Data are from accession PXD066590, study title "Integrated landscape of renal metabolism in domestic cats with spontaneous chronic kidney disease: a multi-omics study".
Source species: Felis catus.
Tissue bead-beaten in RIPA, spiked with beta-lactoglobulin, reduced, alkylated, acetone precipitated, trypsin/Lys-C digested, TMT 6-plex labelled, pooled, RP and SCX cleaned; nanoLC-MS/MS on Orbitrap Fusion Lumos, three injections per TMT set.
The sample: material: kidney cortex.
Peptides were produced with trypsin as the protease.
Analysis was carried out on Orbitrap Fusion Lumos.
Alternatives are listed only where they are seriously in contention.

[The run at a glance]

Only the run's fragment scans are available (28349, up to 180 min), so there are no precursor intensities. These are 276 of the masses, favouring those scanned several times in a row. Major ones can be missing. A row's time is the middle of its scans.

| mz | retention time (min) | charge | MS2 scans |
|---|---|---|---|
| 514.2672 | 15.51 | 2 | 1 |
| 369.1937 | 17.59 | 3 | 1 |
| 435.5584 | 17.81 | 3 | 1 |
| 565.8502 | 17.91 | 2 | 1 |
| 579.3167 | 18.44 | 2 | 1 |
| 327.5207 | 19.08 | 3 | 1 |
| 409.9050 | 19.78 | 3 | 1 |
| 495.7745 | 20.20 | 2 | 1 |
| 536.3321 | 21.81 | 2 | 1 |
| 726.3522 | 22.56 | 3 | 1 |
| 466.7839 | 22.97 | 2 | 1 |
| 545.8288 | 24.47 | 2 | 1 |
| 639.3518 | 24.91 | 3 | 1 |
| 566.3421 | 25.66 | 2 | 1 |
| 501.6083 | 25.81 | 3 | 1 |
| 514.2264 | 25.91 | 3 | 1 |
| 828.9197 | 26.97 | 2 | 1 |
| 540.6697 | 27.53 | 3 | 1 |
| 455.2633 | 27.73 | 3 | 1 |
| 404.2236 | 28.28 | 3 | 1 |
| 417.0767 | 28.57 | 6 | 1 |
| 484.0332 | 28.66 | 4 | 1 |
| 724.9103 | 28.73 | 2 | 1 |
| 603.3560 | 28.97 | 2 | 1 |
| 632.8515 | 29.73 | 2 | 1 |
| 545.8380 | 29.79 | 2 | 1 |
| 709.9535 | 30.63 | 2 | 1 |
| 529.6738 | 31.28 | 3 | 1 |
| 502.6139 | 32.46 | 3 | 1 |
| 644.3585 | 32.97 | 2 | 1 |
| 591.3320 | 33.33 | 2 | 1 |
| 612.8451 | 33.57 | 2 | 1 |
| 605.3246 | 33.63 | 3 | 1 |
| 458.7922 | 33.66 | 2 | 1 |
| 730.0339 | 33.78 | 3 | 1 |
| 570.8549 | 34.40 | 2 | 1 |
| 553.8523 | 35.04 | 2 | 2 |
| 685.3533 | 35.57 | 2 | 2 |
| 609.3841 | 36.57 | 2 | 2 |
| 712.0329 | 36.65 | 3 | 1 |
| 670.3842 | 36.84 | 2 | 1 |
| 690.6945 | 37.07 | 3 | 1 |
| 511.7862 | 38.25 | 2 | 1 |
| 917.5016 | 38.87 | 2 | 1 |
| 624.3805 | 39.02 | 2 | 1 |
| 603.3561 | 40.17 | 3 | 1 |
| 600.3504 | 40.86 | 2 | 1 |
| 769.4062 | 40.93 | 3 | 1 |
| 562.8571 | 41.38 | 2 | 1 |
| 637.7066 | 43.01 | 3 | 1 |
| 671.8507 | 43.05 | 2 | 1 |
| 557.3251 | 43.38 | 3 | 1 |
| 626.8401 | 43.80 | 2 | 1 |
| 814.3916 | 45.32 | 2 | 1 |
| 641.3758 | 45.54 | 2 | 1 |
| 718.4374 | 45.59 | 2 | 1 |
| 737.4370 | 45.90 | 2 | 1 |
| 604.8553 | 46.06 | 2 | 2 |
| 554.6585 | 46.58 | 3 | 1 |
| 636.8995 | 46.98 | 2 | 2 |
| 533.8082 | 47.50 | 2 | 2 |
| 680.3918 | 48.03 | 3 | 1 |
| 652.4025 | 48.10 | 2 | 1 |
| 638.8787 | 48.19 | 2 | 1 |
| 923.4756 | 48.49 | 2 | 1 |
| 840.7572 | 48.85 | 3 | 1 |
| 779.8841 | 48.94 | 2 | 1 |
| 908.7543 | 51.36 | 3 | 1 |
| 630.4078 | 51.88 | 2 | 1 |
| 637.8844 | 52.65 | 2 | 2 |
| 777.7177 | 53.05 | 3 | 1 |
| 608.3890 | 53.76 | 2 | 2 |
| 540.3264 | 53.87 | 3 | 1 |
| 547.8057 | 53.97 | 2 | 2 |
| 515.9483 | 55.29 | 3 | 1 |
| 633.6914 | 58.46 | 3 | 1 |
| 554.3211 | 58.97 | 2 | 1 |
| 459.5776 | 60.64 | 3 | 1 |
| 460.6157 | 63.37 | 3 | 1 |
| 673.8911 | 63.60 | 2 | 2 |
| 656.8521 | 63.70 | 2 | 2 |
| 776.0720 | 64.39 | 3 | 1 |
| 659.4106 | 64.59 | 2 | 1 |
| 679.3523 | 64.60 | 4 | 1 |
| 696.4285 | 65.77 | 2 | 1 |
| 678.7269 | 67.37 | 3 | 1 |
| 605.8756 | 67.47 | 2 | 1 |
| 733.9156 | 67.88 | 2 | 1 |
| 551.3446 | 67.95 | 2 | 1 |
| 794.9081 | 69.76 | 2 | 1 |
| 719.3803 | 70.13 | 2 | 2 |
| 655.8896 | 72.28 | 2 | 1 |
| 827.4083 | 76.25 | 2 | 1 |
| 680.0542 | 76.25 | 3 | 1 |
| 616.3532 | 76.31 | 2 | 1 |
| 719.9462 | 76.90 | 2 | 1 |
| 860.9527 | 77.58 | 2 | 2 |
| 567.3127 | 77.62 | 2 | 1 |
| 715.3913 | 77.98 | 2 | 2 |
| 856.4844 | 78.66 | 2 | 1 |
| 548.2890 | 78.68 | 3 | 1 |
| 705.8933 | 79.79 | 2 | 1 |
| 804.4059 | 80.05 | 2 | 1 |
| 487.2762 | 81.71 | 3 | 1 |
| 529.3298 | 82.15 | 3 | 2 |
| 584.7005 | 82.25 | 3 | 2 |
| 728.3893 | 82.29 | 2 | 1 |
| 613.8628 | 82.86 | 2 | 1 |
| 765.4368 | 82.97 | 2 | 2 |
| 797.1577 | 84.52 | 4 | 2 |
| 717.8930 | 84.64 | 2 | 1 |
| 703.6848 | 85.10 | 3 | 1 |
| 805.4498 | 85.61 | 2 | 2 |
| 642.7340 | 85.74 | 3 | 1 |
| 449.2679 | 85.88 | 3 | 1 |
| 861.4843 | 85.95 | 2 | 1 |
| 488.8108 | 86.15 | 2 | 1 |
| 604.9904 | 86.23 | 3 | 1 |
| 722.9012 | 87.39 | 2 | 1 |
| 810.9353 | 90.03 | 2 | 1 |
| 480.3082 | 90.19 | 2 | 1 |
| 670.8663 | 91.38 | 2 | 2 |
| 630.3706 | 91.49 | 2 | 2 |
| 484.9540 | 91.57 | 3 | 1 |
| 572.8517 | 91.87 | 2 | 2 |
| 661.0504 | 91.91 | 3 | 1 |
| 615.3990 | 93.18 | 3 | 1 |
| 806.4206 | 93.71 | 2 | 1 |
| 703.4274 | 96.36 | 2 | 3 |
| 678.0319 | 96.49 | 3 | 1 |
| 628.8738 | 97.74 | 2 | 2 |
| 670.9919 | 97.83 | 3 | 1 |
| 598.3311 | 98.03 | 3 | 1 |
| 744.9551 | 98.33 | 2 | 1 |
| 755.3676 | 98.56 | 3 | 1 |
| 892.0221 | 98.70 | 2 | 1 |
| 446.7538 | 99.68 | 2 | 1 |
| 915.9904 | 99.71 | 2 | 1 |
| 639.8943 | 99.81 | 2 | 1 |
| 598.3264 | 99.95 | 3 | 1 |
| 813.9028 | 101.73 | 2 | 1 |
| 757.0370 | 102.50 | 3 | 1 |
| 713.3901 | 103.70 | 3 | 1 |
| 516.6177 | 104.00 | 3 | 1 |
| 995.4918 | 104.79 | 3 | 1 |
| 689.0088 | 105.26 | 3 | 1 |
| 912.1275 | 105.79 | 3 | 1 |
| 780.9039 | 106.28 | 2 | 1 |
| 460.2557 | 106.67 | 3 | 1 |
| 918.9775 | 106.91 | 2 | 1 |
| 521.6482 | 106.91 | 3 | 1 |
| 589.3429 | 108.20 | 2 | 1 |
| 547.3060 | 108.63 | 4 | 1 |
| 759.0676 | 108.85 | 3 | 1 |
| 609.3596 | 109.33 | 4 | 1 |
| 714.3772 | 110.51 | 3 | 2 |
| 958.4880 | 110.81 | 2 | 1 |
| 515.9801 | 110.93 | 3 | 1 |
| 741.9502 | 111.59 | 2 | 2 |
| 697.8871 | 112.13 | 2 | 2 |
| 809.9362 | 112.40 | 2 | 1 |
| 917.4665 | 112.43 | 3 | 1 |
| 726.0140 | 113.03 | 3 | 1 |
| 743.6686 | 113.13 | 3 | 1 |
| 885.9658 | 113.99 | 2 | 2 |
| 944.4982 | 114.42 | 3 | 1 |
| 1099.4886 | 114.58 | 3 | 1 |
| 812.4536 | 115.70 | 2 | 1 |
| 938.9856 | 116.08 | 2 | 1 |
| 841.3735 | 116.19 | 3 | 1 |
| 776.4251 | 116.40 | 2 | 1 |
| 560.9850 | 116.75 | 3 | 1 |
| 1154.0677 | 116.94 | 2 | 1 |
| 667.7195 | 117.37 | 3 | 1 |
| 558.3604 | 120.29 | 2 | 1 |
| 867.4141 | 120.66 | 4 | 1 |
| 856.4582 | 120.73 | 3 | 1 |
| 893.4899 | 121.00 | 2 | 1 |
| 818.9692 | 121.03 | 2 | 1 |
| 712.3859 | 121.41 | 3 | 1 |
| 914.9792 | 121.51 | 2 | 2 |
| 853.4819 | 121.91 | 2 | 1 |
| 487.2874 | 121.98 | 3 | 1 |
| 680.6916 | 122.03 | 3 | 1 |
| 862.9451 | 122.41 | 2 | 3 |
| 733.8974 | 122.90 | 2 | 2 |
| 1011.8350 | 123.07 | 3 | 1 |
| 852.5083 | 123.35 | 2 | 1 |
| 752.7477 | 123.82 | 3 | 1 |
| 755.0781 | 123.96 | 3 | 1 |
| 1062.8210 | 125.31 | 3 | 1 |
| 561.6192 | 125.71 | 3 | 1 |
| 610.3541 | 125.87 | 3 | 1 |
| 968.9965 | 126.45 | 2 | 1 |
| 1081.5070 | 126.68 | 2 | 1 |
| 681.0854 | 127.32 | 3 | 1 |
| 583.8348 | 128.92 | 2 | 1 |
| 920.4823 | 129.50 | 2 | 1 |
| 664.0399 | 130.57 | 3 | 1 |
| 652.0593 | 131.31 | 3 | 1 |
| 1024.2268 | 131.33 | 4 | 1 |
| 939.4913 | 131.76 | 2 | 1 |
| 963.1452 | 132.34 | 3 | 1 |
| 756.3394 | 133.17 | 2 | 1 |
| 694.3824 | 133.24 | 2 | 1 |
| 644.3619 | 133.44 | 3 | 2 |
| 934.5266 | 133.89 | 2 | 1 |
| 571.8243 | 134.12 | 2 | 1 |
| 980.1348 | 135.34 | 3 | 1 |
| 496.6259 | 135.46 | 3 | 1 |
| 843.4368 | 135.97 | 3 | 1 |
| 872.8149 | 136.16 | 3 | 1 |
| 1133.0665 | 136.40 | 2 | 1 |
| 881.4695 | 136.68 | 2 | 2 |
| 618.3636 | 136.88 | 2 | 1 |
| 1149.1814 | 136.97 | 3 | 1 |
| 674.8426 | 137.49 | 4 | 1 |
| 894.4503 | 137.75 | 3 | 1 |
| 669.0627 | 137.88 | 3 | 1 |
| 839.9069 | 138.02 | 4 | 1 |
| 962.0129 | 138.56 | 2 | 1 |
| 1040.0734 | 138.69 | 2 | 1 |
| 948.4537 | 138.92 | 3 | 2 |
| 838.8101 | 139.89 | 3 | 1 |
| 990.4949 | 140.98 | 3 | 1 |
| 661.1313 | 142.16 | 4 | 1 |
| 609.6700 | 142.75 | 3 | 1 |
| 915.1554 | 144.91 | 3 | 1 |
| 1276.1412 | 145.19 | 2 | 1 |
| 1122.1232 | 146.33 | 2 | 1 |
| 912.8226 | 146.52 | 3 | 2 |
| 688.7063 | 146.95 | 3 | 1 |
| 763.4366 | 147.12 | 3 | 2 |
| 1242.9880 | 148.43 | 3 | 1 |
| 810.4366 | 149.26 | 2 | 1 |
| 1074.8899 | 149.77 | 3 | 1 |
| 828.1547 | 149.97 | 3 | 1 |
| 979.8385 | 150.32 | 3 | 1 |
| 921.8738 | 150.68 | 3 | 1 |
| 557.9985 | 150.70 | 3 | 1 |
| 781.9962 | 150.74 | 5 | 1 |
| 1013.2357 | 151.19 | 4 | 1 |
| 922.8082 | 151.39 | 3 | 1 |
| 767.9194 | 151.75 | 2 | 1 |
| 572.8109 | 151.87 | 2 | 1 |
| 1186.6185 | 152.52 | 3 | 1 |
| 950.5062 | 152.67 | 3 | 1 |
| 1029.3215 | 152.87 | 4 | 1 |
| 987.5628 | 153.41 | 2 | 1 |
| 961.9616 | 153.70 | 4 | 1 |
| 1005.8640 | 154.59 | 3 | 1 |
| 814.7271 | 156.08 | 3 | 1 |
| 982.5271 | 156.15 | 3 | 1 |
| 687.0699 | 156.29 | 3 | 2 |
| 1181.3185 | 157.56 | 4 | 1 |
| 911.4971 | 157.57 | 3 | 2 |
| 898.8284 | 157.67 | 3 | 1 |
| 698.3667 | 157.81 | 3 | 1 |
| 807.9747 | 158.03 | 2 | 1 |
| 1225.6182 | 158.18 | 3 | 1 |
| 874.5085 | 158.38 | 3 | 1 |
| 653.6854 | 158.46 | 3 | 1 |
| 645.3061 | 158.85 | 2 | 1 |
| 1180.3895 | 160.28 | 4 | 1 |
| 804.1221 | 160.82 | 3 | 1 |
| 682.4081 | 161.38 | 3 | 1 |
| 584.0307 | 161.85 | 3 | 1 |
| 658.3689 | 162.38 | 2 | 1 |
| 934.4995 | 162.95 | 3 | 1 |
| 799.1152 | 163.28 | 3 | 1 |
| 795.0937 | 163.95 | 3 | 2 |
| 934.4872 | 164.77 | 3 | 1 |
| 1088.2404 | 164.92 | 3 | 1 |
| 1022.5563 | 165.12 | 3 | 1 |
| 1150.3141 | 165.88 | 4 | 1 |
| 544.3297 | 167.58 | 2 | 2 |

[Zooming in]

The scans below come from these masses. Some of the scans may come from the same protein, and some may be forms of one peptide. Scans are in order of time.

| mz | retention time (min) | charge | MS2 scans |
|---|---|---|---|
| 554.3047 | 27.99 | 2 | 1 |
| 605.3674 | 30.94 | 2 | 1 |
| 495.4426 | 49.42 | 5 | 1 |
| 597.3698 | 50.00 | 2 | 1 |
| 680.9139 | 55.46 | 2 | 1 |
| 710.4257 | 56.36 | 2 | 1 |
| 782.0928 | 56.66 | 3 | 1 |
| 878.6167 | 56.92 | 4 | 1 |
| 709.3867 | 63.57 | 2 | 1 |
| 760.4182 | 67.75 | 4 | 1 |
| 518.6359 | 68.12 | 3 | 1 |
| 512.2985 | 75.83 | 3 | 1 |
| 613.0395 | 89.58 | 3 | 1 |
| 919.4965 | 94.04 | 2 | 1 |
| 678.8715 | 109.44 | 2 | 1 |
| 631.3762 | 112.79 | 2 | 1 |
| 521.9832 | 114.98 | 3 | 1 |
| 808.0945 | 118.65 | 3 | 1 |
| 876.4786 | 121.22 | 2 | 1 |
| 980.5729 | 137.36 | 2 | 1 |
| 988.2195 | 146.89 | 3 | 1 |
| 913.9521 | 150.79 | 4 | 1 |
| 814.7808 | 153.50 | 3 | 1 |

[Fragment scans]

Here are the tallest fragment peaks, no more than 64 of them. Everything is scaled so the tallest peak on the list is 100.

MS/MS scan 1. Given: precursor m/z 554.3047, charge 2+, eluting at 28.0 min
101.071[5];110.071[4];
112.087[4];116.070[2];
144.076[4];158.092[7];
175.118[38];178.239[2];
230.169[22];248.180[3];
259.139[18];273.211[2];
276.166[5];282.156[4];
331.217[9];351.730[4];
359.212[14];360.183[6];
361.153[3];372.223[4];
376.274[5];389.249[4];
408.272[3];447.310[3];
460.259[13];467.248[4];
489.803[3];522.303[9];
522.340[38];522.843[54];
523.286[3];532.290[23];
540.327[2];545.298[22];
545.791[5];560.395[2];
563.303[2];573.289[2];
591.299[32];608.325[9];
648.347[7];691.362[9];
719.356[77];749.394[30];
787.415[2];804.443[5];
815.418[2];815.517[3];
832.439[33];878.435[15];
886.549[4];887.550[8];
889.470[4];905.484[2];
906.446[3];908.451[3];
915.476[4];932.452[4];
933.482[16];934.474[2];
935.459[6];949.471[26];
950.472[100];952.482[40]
Likeliest peptide: [+229.1629]-ETMQITR
Probability correct: 99%
Source protein: Dehydrogenase/reductase SDR family member 4 (LOC101098145, A0ABI7ZW35)
Fragment ions:
- 719.36: b4
- 175.12: y1
- 832.44: b5
- 591.30: b3
- 749.39: y6
- 545.30: precursor-H2O++
- 230.17: intact tag
- 259.14: y2-NH3
- 933.48: b6
- 359.21: b1
- 460.26: b2
- 691.36: a4
- 331.22: a1
- 158.09: y1-NH3
- 648.35: y5
- 804.44: a5
- 276.17: y2
- 545.79: precursor-NH3++
- 101.07: immonium Q
- 915.48: b6-H2O
- 389.25: y3
- 112.09: immonium R-NH3
- 372.22: y3-NH3
- 361.15: int. TMQ
- 563.30: a3
- 573.29: b3-H2O
- 815.42: b5-NH3

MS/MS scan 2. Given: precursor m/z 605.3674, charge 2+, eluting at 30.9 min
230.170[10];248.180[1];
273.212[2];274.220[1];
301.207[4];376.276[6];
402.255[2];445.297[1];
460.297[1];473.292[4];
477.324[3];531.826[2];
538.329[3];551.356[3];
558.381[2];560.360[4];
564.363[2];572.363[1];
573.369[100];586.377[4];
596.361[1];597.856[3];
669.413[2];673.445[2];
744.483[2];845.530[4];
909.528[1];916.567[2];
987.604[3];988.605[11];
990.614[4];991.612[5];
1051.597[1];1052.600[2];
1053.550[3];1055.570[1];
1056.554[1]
Likeliest peptide: [+229.1629]-ATALM[+15.9949]TK[+229.1629]
Probability correct: 90%
Source protein: Dehydrogenase/reductase SDR family member 4 (LOC101098145, A0ABI7ZW35)
Fragment ions:
- 573.37: precursor-CH4SO++
- 230.17: intact tag
- 376.28: y1
- 586.38: b4
- 560.36: y3-CH4SO
- 473.29: b3
- 301.21: b1
- 845.53: y6-CH4SO
- 477.32: y2
- 673.45: y4-CH4SO
- 273.21: a1
- 402.26: b2
- 744.48: y5-CH4SO
- 558.38: a4
- 669.41: b5-CH4SO
- 596.36: precursor-H2O++
- 909.53: y6
- 460.30: y2-NH3
- 445.30: a3

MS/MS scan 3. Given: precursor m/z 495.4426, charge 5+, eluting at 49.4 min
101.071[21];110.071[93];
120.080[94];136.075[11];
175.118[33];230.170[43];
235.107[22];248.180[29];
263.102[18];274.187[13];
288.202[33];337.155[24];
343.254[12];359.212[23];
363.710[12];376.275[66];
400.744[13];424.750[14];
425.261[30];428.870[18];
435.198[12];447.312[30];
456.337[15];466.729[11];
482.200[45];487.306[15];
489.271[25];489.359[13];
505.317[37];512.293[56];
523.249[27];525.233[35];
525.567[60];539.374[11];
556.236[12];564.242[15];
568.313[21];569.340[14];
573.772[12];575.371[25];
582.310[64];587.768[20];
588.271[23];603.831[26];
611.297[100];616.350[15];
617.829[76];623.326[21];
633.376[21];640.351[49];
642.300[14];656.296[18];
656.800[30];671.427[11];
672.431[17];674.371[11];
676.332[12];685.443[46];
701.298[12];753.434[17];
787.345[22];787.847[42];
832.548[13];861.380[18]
Likeliest peptide: [+229.1629]-EHDYRDEHFDFIQSHIR
Probability correct: 65%
Next best: [+229.1629]-EHDYRDEHFDFIQSHLR (35%)
Source protein: Dynein light intermediate chain (DYNC1LI1, A0ABI7WZB2)
Fragment ions (top candidate):
- 611.30: b3
- 120.08: immonium F
- 110.07: immonium H
- 525.57: b10+++ isotope
- 512.29: y4
- 640.35: y5
- 230.17: intact tag
- 525.23: b10+++
- 175.12: y1
- 288.20: y2
- 425.26: y3
- 523.25: b6++
- 588.27: b7++ isotope
- 359.21: b1
- 787.35: b10++
- 623.33: y5-NH3
- 101.07: immonium Q
- 587.77: b7++
- 656.30: b8++
- 753.43: y6
- 564.24: int. YRDE
- 435.20: int. DYR
- 136.08: immonium Y

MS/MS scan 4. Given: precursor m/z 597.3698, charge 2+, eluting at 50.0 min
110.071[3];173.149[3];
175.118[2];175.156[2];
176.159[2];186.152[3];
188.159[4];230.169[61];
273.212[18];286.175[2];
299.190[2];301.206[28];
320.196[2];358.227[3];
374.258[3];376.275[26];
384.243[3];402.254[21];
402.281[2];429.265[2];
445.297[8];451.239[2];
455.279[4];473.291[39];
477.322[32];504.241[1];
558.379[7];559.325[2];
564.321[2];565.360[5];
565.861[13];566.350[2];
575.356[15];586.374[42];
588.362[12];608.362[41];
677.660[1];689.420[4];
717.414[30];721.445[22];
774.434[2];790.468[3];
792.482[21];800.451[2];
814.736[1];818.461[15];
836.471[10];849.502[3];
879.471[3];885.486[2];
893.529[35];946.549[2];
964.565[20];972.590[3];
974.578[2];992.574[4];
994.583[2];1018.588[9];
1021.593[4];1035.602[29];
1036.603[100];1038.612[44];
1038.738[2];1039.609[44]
Compared with scan 2, the neutral mass is about 16.00 Da lighter. Shared peaks include that scan's b1, b2, b3, b4, y1 and y2. Shifted by that mass: that scan's y6 to 893.53.
Likeliest peptide: [+229.1629]-ATALMTK[+229.1629]
Probability correct: 99%
Source protein: Dehydrogenase/reductase SDR family member 4 (LOC101098145, A0ABI7ZW35)
Fragment ions:
- 230.17: intact tag
- 586.37: b4
- 608.36: y3
- 473.29: b3
- 893.53: y6
- 477.32: y2
- 717.41: b5
- 301.21: b1
- 376.28: y1
- 721.45: y4
- 792.48: y5
- 402.25: b2
- 273.21: a1
- 818.46: b6
- 588.36: precursor-H2O++
- 445.30: a3
- 558.38: a4
- 689.42: a5
- 455.28: b3-H2O
- 374.26: a2
- 790.47: a6
- 384.24: b2-H2O
- 800.45: b6-H2O
- 286.18: int. TAL

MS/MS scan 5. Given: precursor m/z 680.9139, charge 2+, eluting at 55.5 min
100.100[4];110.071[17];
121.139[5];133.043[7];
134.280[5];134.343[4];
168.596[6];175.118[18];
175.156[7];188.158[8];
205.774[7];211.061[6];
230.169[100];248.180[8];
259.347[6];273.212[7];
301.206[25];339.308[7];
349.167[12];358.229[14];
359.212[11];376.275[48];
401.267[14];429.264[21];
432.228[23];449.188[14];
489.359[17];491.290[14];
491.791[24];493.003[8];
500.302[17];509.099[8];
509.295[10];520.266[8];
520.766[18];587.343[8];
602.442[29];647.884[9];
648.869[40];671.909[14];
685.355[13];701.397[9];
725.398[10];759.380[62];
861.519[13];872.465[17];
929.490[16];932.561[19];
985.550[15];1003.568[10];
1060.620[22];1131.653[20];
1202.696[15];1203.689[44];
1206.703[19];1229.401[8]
Likeliest peptide: [+229.1629]-AGAAGSDLLK[+229.1629]
Probability correct: 99%
Source protein: WD repeat domain 11 (WDR11, A0ABI7WS85)
Fragment ions:
- 230.17: intact tag
- 759.38: b7
- 376.28: y1
- 602.44: y3
- 301.21: b1
- 1060.62: y9
- 429.26: b3
- 932.56: y7
- 872.47: b8
- 489.36: y2
- 500.30: b4
- 985.55: b9
- 358.23: b2
- 401.27: a3
- 671.91: precursor-H2O++
- 861.52: y6
- 273.21: a1

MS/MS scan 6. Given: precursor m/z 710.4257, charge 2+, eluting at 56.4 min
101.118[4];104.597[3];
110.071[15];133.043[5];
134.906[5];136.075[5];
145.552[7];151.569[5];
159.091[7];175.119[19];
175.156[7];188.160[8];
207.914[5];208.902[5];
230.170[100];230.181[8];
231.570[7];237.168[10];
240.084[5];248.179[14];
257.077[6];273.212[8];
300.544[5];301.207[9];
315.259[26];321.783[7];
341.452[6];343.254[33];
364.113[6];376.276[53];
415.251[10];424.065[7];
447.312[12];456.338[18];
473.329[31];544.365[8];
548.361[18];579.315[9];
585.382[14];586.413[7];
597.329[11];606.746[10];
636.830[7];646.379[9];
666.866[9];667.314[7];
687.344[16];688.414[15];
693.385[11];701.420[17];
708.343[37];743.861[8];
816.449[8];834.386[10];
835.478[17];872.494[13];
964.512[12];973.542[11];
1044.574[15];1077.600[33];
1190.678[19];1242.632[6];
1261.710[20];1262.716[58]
Likeliest peptide: [+229.1629]-ILEGTETAK[+229.1629]
Probability correct: 99%
Source protein: Mitochondrial ribosomal protein S22 (MRPS22, A0ABI7XTS0)
Fragment ions:
- 230.17: intact tag
- 376.28: y1
- 1077.60: y8
- 343.25: b1
- 315.26: a1
- 456.34: b2
- 548.36: y3
- 701.42: precursor-H2O++
- 835.48: y6
- 1044.57: b8
- 585.38: b3
- 872.49: b6
- 447.31: y2
- 964.51: y7
- 973.54: b7

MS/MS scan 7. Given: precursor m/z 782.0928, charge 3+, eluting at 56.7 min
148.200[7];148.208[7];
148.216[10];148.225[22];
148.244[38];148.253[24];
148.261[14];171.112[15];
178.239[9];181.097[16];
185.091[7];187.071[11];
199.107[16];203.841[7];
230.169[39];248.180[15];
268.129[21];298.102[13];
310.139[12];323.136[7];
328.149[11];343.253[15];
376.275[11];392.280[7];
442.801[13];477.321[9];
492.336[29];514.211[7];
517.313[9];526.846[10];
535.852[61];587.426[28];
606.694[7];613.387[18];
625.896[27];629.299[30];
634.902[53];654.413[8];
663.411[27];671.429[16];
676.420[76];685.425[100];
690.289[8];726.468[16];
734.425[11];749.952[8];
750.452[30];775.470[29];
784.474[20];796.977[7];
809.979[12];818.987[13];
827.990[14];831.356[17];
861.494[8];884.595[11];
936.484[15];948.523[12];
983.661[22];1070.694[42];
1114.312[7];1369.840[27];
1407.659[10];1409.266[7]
Likeliest peptide: [+229.1629]-K[+229.1629]PVTVSPTTPTSPTEGEAS
Probability correct: 99%
Source protein: Dynein light intermediate chain (DYNC1LI1, A0ABI7WZB2)
Fragment ions:
- 685.43: b9++
- 676.42: b9-H2O++
- 535.85: b6++
- 634.90: b8++
- 1070.69: b6
- 230.17: intact tag
- 775.47: b11-H2O++
- 492.34: b5++
- 587.43: b1
- 625.90: b8-H2O++
- 1369.84: b9
- 983.66: b5
- 784.47: b11++
- 181.10: int. PT-H2O
- 199.11: int. PT
- 171.11: int. PT-CO
- 827.99: b12++
- 818.99: b12-H2O++
- 442.80: b4++
- 310.14: int. PTE-H2O
- 187.07: int. EG
- 884.60: b4
- 328.15: int. PTE
- 526.85: b6-H2O++
- 690.29: y7
- 514.21: int. PTEGE
- 185.09: int. SP
- 392.28: b3++

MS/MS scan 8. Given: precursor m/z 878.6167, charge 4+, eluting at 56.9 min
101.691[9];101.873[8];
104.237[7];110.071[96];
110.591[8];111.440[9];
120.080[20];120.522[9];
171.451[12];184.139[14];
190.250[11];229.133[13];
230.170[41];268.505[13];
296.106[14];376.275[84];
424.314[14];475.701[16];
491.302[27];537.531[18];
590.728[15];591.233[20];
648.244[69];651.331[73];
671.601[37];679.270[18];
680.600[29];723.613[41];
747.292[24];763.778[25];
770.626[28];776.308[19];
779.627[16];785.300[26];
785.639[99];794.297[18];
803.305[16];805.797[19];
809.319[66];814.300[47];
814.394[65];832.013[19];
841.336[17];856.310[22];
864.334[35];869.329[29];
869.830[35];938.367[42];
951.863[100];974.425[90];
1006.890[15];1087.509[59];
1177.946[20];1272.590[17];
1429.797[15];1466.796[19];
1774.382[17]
Likeliest peptide: [+229.1629]-C[+57.0215]C[+57.0215]EDRDDDC[+57.0215]ATQFHEANALC[+57.0215]YC[+57.0215]DK[+229.1629]
Probability correct: 99%
Source protein: SMB domain-containing protein (TINAG, A0ABI7X2L2)
Fragment ions:
- 951.86: b13++
- 110.07: immonium H
- 974.43: y5
- 376.28: y1
- 651.33: y3
- 648.24: b8++
- 814.39: y4
- 1087.51: y6
- 814.30: b11++
- 230.17: intact tag
- 723.61: b15+++
- 869.83: b12-H2O++ isotope
- 680.60: b14+++
- 869.33: b12-H2O++
- 491.30: y2
- 785.30: b17+++
- 763.78: b10++
- 747.29: b16+++
- 591.23: b7++ isotope
- 120.08: immonium F
- 679.27: b3
- 794.30: b4
- 1272.59: y8
- 475.70: b5++
- 590.73: b7++

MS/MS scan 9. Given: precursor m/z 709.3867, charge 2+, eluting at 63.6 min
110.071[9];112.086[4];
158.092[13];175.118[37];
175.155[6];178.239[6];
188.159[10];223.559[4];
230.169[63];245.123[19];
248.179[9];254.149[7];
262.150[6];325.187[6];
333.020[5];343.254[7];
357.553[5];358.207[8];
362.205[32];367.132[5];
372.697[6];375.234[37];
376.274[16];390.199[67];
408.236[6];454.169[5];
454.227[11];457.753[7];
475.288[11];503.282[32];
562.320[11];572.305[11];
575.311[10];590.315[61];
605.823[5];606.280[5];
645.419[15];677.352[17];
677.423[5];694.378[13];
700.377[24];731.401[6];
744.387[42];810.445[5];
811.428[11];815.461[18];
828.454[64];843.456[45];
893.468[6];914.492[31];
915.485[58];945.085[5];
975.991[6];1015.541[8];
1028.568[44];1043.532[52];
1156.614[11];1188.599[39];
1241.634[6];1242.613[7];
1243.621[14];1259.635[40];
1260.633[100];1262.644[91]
Likeliest peptide: [+229.1629]-C[+57.0215]LSPGVAELSR
Probability correct: 99%
Source protein: Major facilitator superfamily (MFS) profile domain-containing protein (SLC22A1, A0ABI7ZIQ9)
Fragment ions:
- 390.20: b1
- 828.45: y8
- 230.17: intact tag
- 590.32: b3
- 915.49: y9
- 1043.53: b8
- 843.46: b6
- 1028.57: y10
- 744.39: b5
- 175.12: y1
- 375.23: y3
- 503.28: b2
- 362.21: a1
- 914.49: b7
- 700.38: precursor-H2O++
- 245.12: y2-NH3
- 815.46: a6
- 158.09: y1-NH3
- 454.23: int. PGVAE
- 475.29: a2
- 562.32: a3
- 572.31: b3-H2O
- 1156.61: b9
- 811.43: y8-NH3
- 575.31: y5
- 358.21: y3-NH3
- 1015.54: a8
- 254.15: int. PGV
- 262.15: y2
- 325.19: int. PGVA
- 731.40: y7
- 810.45: y8-H2O
- 112.09: immonium R-NH3

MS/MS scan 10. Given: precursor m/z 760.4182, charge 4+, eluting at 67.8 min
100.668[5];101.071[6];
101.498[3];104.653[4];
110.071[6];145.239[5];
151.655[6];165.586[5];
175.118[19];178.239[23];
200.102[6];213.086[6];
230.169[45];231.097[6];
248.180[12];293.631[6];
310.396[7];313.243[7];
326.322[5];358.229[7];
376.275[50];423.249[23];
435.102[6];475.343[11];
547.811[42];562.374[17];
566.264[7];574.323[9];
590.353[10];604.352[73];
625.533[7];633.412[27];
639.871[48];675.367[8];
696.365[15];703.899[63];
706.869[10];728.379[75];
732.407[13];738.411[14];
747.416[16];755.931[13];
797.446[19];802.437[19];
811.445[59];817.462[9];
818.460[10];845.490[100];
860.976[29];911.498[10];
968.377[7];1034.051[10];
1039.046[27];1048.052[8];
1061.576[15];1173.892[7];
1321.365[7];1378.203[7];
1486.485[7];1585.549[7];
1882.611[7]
Likeliest peptide: [+229.1629]-SPRPTSAPAIAQSQVTEGSVPDASVK[+229.1629]
Probability correct: 99%
Source protein: Protein 4.1 (EPB41, A0ABI7ZZM5)
Fragment ions:
- 845.49: y6
- 604.35: b10++
- 703.90: b12++
- 811.45: b14++
- 376.28: y1
- 639.87: b11++
- 230.17: intact tag
- 547.81: b9++
- 860.98: b15++
- 1039.05: b19-H2O++
- 633.41: y4
- 423.25: y6++
- 802.44: b14-H2O++
- 562.37: y3
- 747.42: b13++
- 738.41: b13-H2O++
- 475.34: y2
- 911.50: b16++
- 1048.05: b19++
- 200.10: int. AQ
- 213.09: int. PD
- 231.10: int. TE
- 101.07: immonium Q

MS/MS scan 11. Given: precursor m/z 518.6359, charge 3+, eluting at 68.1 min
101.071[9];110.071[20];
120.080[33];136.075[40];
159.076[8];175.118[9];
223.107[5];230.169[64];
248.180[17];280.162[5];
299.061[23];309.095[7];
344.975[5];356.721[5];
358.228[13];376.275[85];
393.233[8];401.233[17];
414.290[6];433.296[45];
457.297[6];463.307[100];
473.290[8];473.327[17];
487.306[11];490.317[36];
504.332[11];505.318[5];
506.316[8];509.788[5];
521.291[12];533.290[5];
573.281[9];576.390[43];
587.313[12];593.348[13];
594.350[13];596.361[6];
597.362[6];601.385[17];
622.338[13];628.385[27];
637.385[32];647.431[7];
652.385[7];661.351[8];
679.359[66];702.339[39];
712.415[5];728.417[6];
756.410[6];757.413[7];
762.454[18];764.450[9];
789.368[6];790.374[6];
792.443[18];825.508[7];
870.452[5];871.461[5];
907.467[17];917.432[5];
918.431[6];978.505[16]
Likeliest peptide: [+229.1629]-QYTGIN[+0.9840]AISK[+229.1629]
Probability correct: 99%
Source protein: Actin related protein 3 (ACTR3, A0ABI7YX96)
Fragment ions:
- 463.31: y2
- 376.28: y1
- 679.36: b4
- 230.17: intact tag
- 576.39: y3
- 136.08: immonium Y
- 762.45: y5
- 792.44: b5
- 907.47: b6
- 978.51: b7
- 358.23: b1
- 622.34: b3
- 521.29: b2
- 764.45: a5
- 101.07: immonium Q
- 159.08: int. TG
- 661.35: b4-H2O
- 647.43: y4

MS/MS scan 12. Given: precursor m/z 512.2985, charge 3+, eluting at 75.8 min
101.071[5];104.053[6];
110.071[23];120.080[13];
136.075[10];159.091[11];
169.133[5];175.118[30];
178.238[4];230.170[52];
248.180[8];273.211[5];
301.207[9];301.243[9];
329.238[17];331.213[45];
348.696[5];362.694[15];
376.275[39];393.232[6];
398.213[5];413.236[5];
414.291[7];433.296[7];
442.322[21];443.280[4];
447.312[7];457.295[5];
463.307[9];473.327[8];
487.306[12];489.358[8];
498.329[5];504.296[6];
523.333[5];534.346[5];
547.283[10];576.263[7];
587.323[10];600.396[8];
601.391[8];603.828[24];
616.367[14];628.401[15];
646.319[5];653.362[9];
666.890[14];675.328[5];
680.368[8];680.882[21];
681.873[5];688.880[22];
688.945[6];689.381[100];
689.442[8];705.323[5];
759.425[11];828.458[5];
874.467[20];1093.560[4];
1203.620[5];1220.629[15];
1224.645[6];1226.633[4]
Likeliest peptide: [+229.1629]-VLWMDK[+229.1629]ER
Probability correct: 99%
Source protein: Dehydrogenase/reductase SDR family member 4 (LOC101098145, A0ABI7ZW35)
Fragment ions:
- 230.17: intact tag
- 331.21: y3++
- 175.12: y1
- 603.83: y7++
- 442.32: b2
- 680.88: b7++
- 874.47: b5
- 329.24: b1
- 628.40: b3
- 616.37: b6++
- 159.09: immonium W
- 759.43: y4-NH3
- 547.28: y6++
- 301.24: a1
- 104.05: immonium M
- 1093.56: y6

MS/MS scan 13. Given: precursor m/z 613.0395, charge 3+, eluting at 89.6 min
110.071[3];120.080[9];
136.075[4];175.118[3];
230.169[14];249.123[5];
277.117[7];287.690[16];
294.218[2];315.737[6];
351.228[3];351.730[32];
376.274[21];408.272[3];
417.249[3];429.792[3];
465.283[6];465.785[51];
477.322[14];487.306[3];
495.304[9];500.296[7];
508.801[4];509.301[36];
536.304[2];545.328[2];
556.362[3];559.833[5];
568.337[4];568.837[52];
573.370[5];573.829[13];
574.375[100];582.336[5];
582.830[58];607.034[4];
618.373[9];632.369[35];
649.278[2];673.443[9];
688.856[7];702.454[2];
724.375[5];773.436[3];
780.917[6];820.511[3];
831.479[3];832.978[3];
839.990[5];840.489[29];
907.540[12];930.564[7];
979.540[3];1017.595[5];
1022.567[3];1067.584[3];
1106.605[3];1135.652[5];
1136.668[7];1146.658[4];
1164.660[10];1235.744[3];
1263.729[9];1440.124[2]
Likeliest peptide: [+229.1629]-K[+229.1629]DIDSFVPTK[+229.1629]
Probability correct: 99%
Source protein: Acetyltransferase component of pyruvate dehydrogenase complex (DLAT, A0ABI7ZC99)
Fragment ions:
- 574.38: y3
- 582.83: b6++
- 465.79: b4++
- 509.30: b5++
- 632.37: b7++
- 351.73: b2++
- 376.27: y1
- 287.69: y3++
- 477.32: y2
- 230.17: intact tag
- 573.83: b6-H2O++
- 907.54: y6
- 1164.66: b6
- 1263.73: b7
- 120.08: immonium F
- 673.44: y4
- 1136.67: a6
- 500.30: b5-H2O++
- 930.56: b4
- 1017.60: b5
- 1135.65: y8
- 607.03: precursor-H2O+++
- 1146.66: b6-H2O
- 1235.74: a7
- 820.51: y5
- 408.27: b3++
- 1022.57: y7
- 556.36: y3-H2O
- 702.45: b2
- 294.22: b1++

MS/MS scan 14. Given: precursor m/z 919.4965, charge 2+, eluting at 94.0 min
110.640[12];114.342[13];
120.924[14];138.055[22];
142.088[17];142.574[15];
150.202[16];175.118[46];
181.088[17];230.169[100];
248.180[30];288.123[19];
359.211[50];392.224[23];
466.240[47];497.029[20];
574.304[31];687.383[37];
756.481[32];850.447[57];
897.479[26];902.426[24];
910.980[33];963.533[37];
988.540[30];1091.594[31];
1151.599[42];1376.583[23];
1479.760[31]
Likeliest peptide: [+229.1629]-ENTIYLQIQTTER
Probability correct: 99%
Source protein: Major facilitator superfamily (MFS) profile domain-containing protein (SLC22A1, A0ABI7ZIQ9)
Fragment ions:
- 230.17: intact tag
- 850.45: b5
- 359.21: b1
- 175.12: y1
- 1151.60: y9
- 687.38: b4
- 963.53: b6
- 910.98: precursor-NH3++
- 1479.76: y12
- 1091.59: b7
- 574.30: b3
- 988.54: y8

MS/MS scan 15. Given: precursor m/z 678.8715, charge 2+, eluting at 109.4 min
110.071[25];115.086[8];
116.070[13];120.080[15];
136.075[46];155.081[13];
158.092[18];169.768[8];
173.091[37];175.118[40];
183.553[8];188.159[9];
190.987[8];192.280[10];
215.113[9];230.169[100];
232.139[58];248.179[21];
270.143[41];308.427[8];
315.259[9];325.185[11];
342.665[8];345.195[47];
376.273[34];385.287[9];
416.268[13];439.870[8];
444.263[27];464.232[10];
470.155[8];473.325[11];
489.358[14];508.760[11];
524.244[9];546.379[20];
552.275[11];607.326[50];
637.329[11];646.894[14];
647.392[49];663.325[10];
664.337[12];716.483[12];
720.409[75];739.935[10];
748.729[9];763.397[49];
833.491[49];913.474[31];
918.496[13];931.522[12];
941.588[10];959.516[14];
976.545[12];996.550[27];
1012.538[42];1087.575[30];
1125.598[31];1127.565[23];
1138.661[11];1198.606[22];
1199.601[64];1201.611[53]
Likeliest peptide: [+229.1629]-DVYLLYEGR
Probability correct: 99%
Source protein: Translational activator of cytochrome c oxidase I (TACO1, A0ABI7X8F8)
Fragment ions:
- 230.17: intact tag
- 720.41: b4
- 232.14: y2
- 607.33: b3
- 833.49: b5
- 345.20: b1
- 136.08: immonium Y
- 1012.54: y8
- 175.12: y1
- 913.47: y7
- 1125.60: b7
- 444.26: b2
- 996.55: b6
- 158.09: y1-NH3
- 416.27: a2
- 637.33: y5
- 524.24: y4
- 215.11: y2-NH3

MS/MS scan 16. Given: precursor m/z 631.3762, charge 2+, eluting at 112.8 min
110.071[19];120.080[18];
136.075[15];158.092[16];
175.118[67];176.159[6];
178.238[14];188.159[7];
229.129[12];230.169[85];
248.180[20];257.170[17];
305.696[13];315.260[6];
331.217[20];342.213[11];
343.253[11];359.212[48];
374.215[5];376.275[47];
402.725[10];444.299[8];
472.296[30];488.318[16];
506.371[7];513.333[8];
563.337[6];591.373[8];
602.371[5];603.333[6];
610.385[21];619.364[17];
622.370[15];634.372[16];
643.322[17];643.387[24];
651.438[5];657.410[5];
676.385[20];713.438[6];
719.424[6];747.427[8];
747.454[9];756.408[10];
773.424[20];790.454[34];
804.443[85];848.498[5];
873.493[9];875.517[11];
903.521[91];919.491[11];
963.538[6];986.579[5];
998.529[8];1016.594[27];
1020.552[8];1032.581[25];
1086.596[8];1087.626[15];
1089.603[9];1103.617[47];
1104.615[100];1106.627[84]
Likeliest peptide: [+229.1629]-ELFGAGVLAR
Probability correct: 99%
Source protein: AIG1-type G domain-containing protein (LOC101094088, A0ABI8AA77)
Fragment ions:
- 804.44: b6
- 230.17: intact tag
- 175.12: y1
- 359.21: b1
- 790.45: y8
- 472.30: b2
- 1016.59: b8
- 643.39: y7
- 676.39: b4
- 331.22: a1
- 773.42: y8-NH3
- 120.08: immonium F
- 619.36: b3
- 158.09: y1-NH3
- 622.37: precursor-H2O++
- 1087.63: b9
- 229.13: y2-NH3
- 342.21: y3-NH3
- 747.43: b5
- 444.30: a2
- 591.37: a3
- 719.42: a5

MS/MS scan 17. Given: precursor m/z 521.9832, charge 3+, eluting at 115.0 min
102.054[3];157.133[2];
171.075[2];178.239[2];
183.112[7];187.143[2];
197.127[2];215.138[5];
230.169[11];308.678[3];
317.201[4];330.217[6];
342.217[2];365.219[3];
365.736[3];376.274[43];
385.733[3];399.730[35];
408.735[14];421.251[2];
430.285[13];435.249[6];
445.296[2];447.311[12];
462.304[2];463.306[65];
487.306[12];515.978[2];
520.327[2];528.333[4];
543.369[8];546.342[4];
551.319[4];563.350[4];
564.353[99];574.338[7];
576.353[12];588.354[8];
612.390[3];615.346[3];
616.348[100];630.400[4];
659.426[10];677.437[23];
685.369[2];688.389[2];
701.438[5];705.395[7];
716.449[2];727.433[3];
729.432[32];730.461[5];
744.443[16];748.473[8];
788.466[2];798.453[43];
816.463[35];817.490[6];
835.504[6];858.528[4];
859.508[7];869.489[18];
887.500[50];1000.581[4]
Likeliest peptide: no confident match

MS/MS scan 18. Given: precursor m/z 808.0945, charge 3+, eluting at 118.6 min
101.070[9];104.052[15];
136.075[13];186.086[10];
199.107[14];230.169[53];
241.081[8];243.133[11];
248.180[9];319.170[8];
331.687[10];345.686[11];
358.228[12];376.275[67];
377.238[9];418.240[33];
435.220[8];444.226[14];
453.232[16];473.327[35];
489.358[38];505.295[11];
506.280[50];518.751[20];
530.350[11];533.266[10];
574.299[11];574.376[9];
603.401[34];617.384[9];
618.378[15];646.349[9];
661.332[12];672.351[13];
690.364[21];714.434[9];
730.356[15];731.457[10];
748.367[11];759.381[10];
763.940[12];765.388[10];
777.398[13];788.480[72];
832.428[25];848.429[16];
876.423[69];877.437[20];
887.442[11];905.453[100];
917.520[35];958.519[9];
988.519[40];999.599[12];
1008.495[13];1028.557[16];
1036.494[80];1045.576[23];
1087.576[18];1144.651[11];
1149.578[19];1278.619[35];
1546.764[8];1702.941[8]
Likeliest peptide: [+229.1629]-FEPSSQMIEVQEGQNLK[+229.1629]
Probability correct: 99%
Source protein: Prealbumin-like fold domain-containing protein (A0ABI7XG29)
Fragment ions:
- 905.45: b6
- 1036.49: b7
- 788.48: y5
- 376.28: y1
- 230.17: intact tag
- 506.28: b2
- 489.36: y2
- 1278.62: b9
- 917.52: y6
- 603.40: y3
- 1045.58: y7
- 690.36: b4
- 1149.58: b8
- 1028.56: y7-NH3
- 104.05: immonium M
- 1008.50: a7
- 672.35: b4-H2O
- 777.40: b5
- 243.13: int. IE
- 887.44: b6-H2O
- 1144.65: y8
- 186.09: int. GQ
- 759.38: b5-H2O
- 731.46: y4
- 377.24: b1
- 714.43: y4-NH3
- 101.07: immonium Q

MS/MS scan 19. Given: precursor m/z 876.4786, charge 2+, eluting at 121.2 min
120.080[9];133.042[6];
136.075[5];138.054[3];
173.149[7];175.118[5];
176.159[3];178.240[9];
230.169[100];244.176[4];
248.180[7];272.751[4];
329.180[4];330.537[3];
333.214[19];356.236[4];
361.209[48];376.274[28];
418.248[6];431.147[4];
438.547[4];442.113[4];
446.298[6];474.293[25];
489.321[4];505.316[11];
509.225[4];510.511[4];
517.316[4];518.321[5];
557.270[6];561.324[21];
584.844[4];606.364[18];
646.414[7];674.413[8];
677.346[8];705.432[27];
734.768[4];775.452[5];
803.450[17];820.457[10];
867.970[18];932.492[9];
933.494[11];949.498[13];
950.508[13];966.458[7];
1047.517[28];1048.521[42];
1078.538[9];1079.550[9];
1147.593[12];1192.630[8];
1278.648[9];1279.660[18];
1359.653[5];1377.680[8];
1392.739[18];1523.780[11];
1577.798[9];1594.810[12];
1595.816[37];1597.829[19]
Likeliest peptide: [+229.1629]-MLSLEEDVTEK[+229.1629]
Probability correct: 99%
Source protein: Major facilitator superfamily (MFS) profile domain-containing protein (SLC22A1, A0ABI7ZIQ9)
Fragment ions:
- 230.17: intact tag
- 361.21: b1
- 376.27: y1
- 1047.52: b7
- 705.43: y4
- 474.29: b2
- 561.32: b3
- 333.21: a1
- 606.36: y3
- 867.97: precursor-NH3++
- 803.45: b5
- 950.51: y6 isotope
- 949.50: y6
- 505.32: y2
- 933.49: b6 isotope
- 820.46: y5
- 932.49: b6
- 1079.55: y7 isotope
- 1078.54: y7
- 1278.65: y9
- 674.41: b4
- 646.41: a4
- 446.30: a2
- 775.45: a5

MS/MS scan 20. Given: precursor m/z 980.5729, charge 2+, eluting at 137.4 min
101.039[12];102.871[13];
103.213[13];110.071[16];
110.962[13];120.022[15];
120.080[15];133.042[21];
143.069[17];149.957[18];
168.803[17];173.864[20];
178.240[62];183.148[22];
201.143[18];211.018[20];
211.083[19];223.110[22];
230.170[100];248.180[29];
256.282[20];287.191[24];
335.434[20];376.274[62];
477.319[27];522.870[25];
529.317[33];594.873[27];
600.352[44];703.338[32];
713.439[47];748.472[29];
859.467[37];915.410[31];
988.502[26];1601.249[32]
Likeliest peptide: [+229.1629]-GLEAIAN[+0.9840]DVVSLATK[+229.1629]
Probability correct: 90%
Source protein: Acetyltransferase component of pyruvate dehydrogenase complex (DLAT, A0ABI7ZC99)
Fragment ions:
- 230.17: intact tag
- 376.27: y1
- 713.44: b5
- 600.35: b4
- 529.32: b3
- 748.47: y5
- 477.32: y2
- 287.19: b1

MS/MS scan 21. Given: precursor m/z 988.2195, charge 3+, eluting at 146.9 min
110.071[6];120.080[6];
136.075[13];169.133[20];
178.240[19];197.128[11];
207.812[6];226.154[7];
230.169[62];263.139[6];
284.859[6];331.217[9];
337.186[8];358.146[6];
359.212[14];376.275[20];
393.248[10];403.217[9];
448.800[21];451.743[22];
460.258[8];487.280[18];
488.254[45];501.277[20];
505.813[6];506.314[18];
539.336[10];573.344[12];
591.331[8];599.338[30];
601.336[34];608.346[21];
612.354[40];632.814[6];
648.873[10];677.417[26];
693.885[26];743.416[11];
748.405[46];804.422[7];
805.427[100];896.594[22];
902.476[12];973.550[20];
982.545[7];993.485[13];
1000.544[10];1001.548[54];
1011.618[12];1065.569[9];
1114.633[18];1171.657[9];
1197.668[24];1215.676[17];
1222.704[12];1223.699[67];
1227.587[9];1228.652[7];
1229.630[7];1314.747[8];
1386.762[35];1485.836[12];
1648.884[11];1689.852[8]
Likeliest peptide: [+229.1629]-EEIFGPVLTVYVYPDDK[+229.1629]YK[+229.1629]
Probability correct: 99%
Source protein: Multifunctional fusion protein (ALDH4A1, A0ABI7YPM2)
Fragment ions:
- 805.43: b5
- 1223.70: y6
- 230.17: intact tag
- 1001.55: b7
- 748.41: b4
- 488.25: b2
- 612.35: y6++
- 1386.76: y7
- 601.34: b3
- 693.89: y7++
- 1197.67: b9-H2O
- 896.59: y3
- 448.80: y3++
- 376.28: y1
- 973.55: a7
- 169.13: int. PV-CO
- 1114.63: b8
- 506.31: y4++
- 1215.68: b9
- 359.21: b1
- 136.08: immonium Y
- 1485.84: y8
- 573.34: a3
- 902.48: b6
- 1011.62: y4
- 1648.88: y9
- 743.42: y8++
- 197.13: int. PV
- 539.34: y2
- 331.22: a1
- 460.26: a2
- 1314.75: b10
- 982.55: precursor-NH3+++
- 120.08: immonium F
- 263.14: int. VY

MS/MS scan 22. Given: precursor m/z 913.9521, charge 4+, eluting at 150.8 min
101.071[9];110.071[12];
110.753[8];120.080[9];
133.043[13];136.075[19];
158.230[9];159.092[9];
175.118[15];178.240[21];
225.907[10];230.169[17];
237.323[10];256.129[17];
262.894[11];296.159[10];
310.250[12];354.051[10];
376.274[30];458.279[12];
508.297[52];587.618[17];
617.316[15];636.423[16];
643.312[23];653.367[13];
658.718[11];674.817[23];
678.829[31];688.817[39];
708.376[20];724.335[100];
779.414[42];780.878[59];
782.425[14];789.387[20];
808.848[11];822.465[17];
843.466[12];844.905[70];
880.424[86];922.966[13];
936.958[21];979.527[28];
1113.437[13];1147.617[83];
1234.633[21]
Likeliest peptide: [+229.1629]-LDNLHSC[+57.0215]FC[+57.0215]ALQALIDSC[+57.0215]ASPASLAAEPHVR
Probability correct: 99%
Source protein: Aspartyl aminopeptidase (DNPEP, A0ABI7XXC0)
Fragment ions:
- 724.34: b10++
- 880.42: b13++
- 1147.62: y11
- 844.91: b12++
- 780.88: b11++
- 508.30: y4
- 779.41: y7
- 688.82: b9++
- 979.53: y9
- 936.96: b14++
- 708.38: y6
- 822.47: b5
- 256.13: int. ASP
- 230.17: intact tag
- 175.12: y1
- 133.04: immonium C(cam)
- 458.28: b2
- 110.07: immonium H
- 120.08: immonium F
- 101.07: immonium Q

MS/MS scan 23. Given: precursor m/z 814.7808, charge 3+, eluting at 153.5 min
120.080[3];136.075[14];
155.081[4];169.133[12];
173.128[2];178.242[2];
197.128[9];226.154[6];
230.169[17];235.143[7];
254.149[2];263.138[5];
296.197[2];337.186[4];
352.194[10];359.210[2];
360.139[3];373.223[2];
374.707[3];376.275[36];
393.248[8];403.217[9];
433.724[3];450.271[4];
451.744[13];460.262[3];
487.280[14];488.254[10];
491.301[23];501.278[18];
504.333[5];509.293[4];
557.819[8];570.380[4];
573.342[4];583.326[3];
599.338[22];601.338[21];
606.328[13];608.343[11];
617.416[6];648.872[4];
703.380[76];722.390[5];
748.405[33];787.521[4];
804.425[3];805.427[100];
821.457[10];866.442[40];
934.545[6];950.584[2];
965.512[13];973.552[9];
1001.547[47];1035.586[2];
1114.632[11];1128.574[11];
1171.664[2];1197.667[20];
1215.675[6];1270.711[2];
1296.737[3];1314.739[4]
Compared with scan 21, the neutral mass is about 520.32 Da lighter. Recurring here: that scan's b3, b4, b5, b7, b8, b9, b10 and y1. Shifted by that mass, divided by the ion's charge: scan 21's y4 to 491.30 (y2 here), y6 to 703.38 (y4 here), y6++ to 352.19 (y4++ here), y7 to 866.44 (y5 here), y7++ to 433.72 (y5++ here).
Likeliest peptide: [+229.1629]-EEIFGPVLTVYVYPDDK[+229.1629]
Probability correct: 99%
Source protein: Multifunctional fusion protein (ALDH4A1, A0ABI7YPM2)
Fragment ions:
- 805.43: b5
- 703.38: y4
- 1001.55: b7
- 866.44: y5
- 376.28: y1
- 748.41: b4
- 491.30: y2
- 601.34: b3
- 1197.67: b9-H2O
- 230.17: intact tag
- 136.08: immonium Y
- 606.33: y3
- 965.51: y6
- 169.13: int. PV-CO
- 1128.57: y7
- 1114.63: b8
- 352.19: y4++
- 488.25: b2
- 197.13: int. PV
- 973.55: a7
- 235.14: int. VY-CO
- 1215.68: b9
- 263.14: int. VY
- 573.34: a3
- 1314.74: b10
- 155.08: int. GP
- 1296.74: b10-H2O
- 433.72: y5++
- 583.33: b3-H2O
- 460.26: a2
- 120.08: immonium F
- 254.15: int. GPV
- 359.21: b1

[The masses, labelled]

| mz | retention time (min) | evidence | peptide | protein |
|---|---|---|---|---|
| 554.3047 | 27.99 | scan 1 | [+229.1629]-ETMQITR | Dehydrogenase/reductase SDR family member 4 (A0ABI7ZW35) |
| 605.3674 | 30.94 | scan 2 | [+229.1629]-ATALM[+15.9949]TK[+229.1629] | Dehydrogenase/reductase SDR family member 4 (A0ABI7ZW35) |
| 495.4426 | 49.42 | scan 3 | [+229.1629]-EHDYRDEHFDFIQSHIR (I or L uncertain) | DYNC1LI1 |
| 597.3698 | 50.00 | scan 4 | [+229.1629]-ATALMTK[+229.1629] | Dehydrogenase/reductase SDR family member 4 (A0ABI7ZW35) |
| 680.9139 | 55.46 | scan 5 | [+229.1629]-AGAAGSDLLK[+229.1629] | WDR11 |
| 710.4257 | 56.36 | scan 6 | [+229.1629]-ILEGTETAK[+229.1629] | MRPS22 |
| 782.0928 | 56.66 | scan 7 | [+229.1629]-K[+229.1629]PVTVSPTTPTSPTEGEAS | DYNC1LI1 |
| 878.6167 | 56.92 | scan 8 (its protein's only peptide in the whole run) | [+229.1629]-C[+57.0215]C[+57.0215]EDRDDDC[+57.0215]ATQFHEANALC[+57.0215]YC[+57.0215]DK[+229.1629] | TINAG (rests on one peptide) |
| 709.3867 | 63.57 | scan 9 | [+229.1629]-C[+57.0215]LSPGVAELSR | SLC22A1 |
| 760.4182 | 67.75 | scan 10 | [+229.1629]-SPRPTSAPAIAQSQVTEGSVPDASVK[+229.1629] | EPB41 |
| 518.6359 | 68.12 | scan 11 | [+229.1629]-QYTGIN[+0.9840]AISK[+229.1629] | ACTR3 |
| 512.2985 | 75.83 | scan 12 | [+229.1629]-VLWMDK[+229.1629]ER | Dehydrogenase/reductase SDR family member 4 (A0ABI7ZW35) |
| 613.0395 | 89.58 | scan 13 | [+229.1629]-K[+229.1629]DIDSFVPTK[+229.1629] | DLAT |
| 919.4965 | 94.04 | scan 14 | [+229.1629]-ENTIYLQIQTTER | SLC22A1 |
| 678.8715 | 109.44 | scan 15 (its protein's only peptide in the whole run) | [+229.1629]-DVYLLYEGR | TACO1 (rests on one peptide) |
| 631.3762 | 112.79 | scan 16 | [+229.1629]-ELFGAGVLAR | AIG1-type G domain-containing protein (A0ABI8AA77) |
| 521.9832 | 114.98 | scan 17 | unknown | - |
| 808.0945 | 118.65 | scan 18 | [+229.1629]-FEPSSQMIEVQEGQNLK[+229.1629] | Prealbumin-like fold domain-containing protein (A0ABI7XG29) |
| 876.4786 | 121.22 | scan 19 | [+229.1629]-MLSLEEDVTEK[+229.1629] | SLC22A1 |
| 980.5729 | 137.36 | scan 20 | [+229.1629]-GLEAIAN[+0.9840]DVVSLATK[+229.1629] | DLAT |
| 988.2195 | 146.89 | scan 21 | [+229.1629]-EEIFGPVLTVYVYPDDK[+229.1629]YK[+229.1629] | ALDH4A1 |
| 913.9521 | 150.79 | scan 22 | [+229.1629]-LDNLHSC[+57.0215]FC[+57.0215]ALQALIDSC[+57.0215]ASPASLAAEPHVR | DNPEP |
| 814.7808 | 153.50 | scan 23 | [+229.1629]-EEIFGPVLTVYVYPDDK[+229.1629] | ALDH4A1 |

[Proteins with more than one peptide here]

- Scans 1, 2, 4 and 12: 3 peptides of Dehydrogenase/reductase SDR family member 4 (LOC101098145, A0ABI7ZW35). These scans cover residues 145-151, 223-230 and 236-242 of its 307 residues.
- Scans 3 and 7: 2 peptides of Dynein light intermediate chain (DYNC1LI1, A0ABI7WZB2). These scans cover residues 256-272 and 506-524 of its 524 residues.
- Scans 9, 14 and 19: 3 peptides of Major facilitator superfamily (MFS) profile domain-containing protein (SLC22A1, A0ABI7ZIQ9). These scans cover residues 50-60, 319-329 and 539-551 of its 554 residues.
- Scans 13 and 20: 2 peptides of Acetyltransferase component of pyruvate dehydrogenase complex (DLAT, A0ABI7ZC99). These scans cover residues 387-396 and 533-547 of its 647 residues.
- Scans 21 and 23: 2 peptides of Multifunctional fusion protein (ALDH4A1, A0ABI7YPM2). These scans cover residues 446-464 of its 607 residues.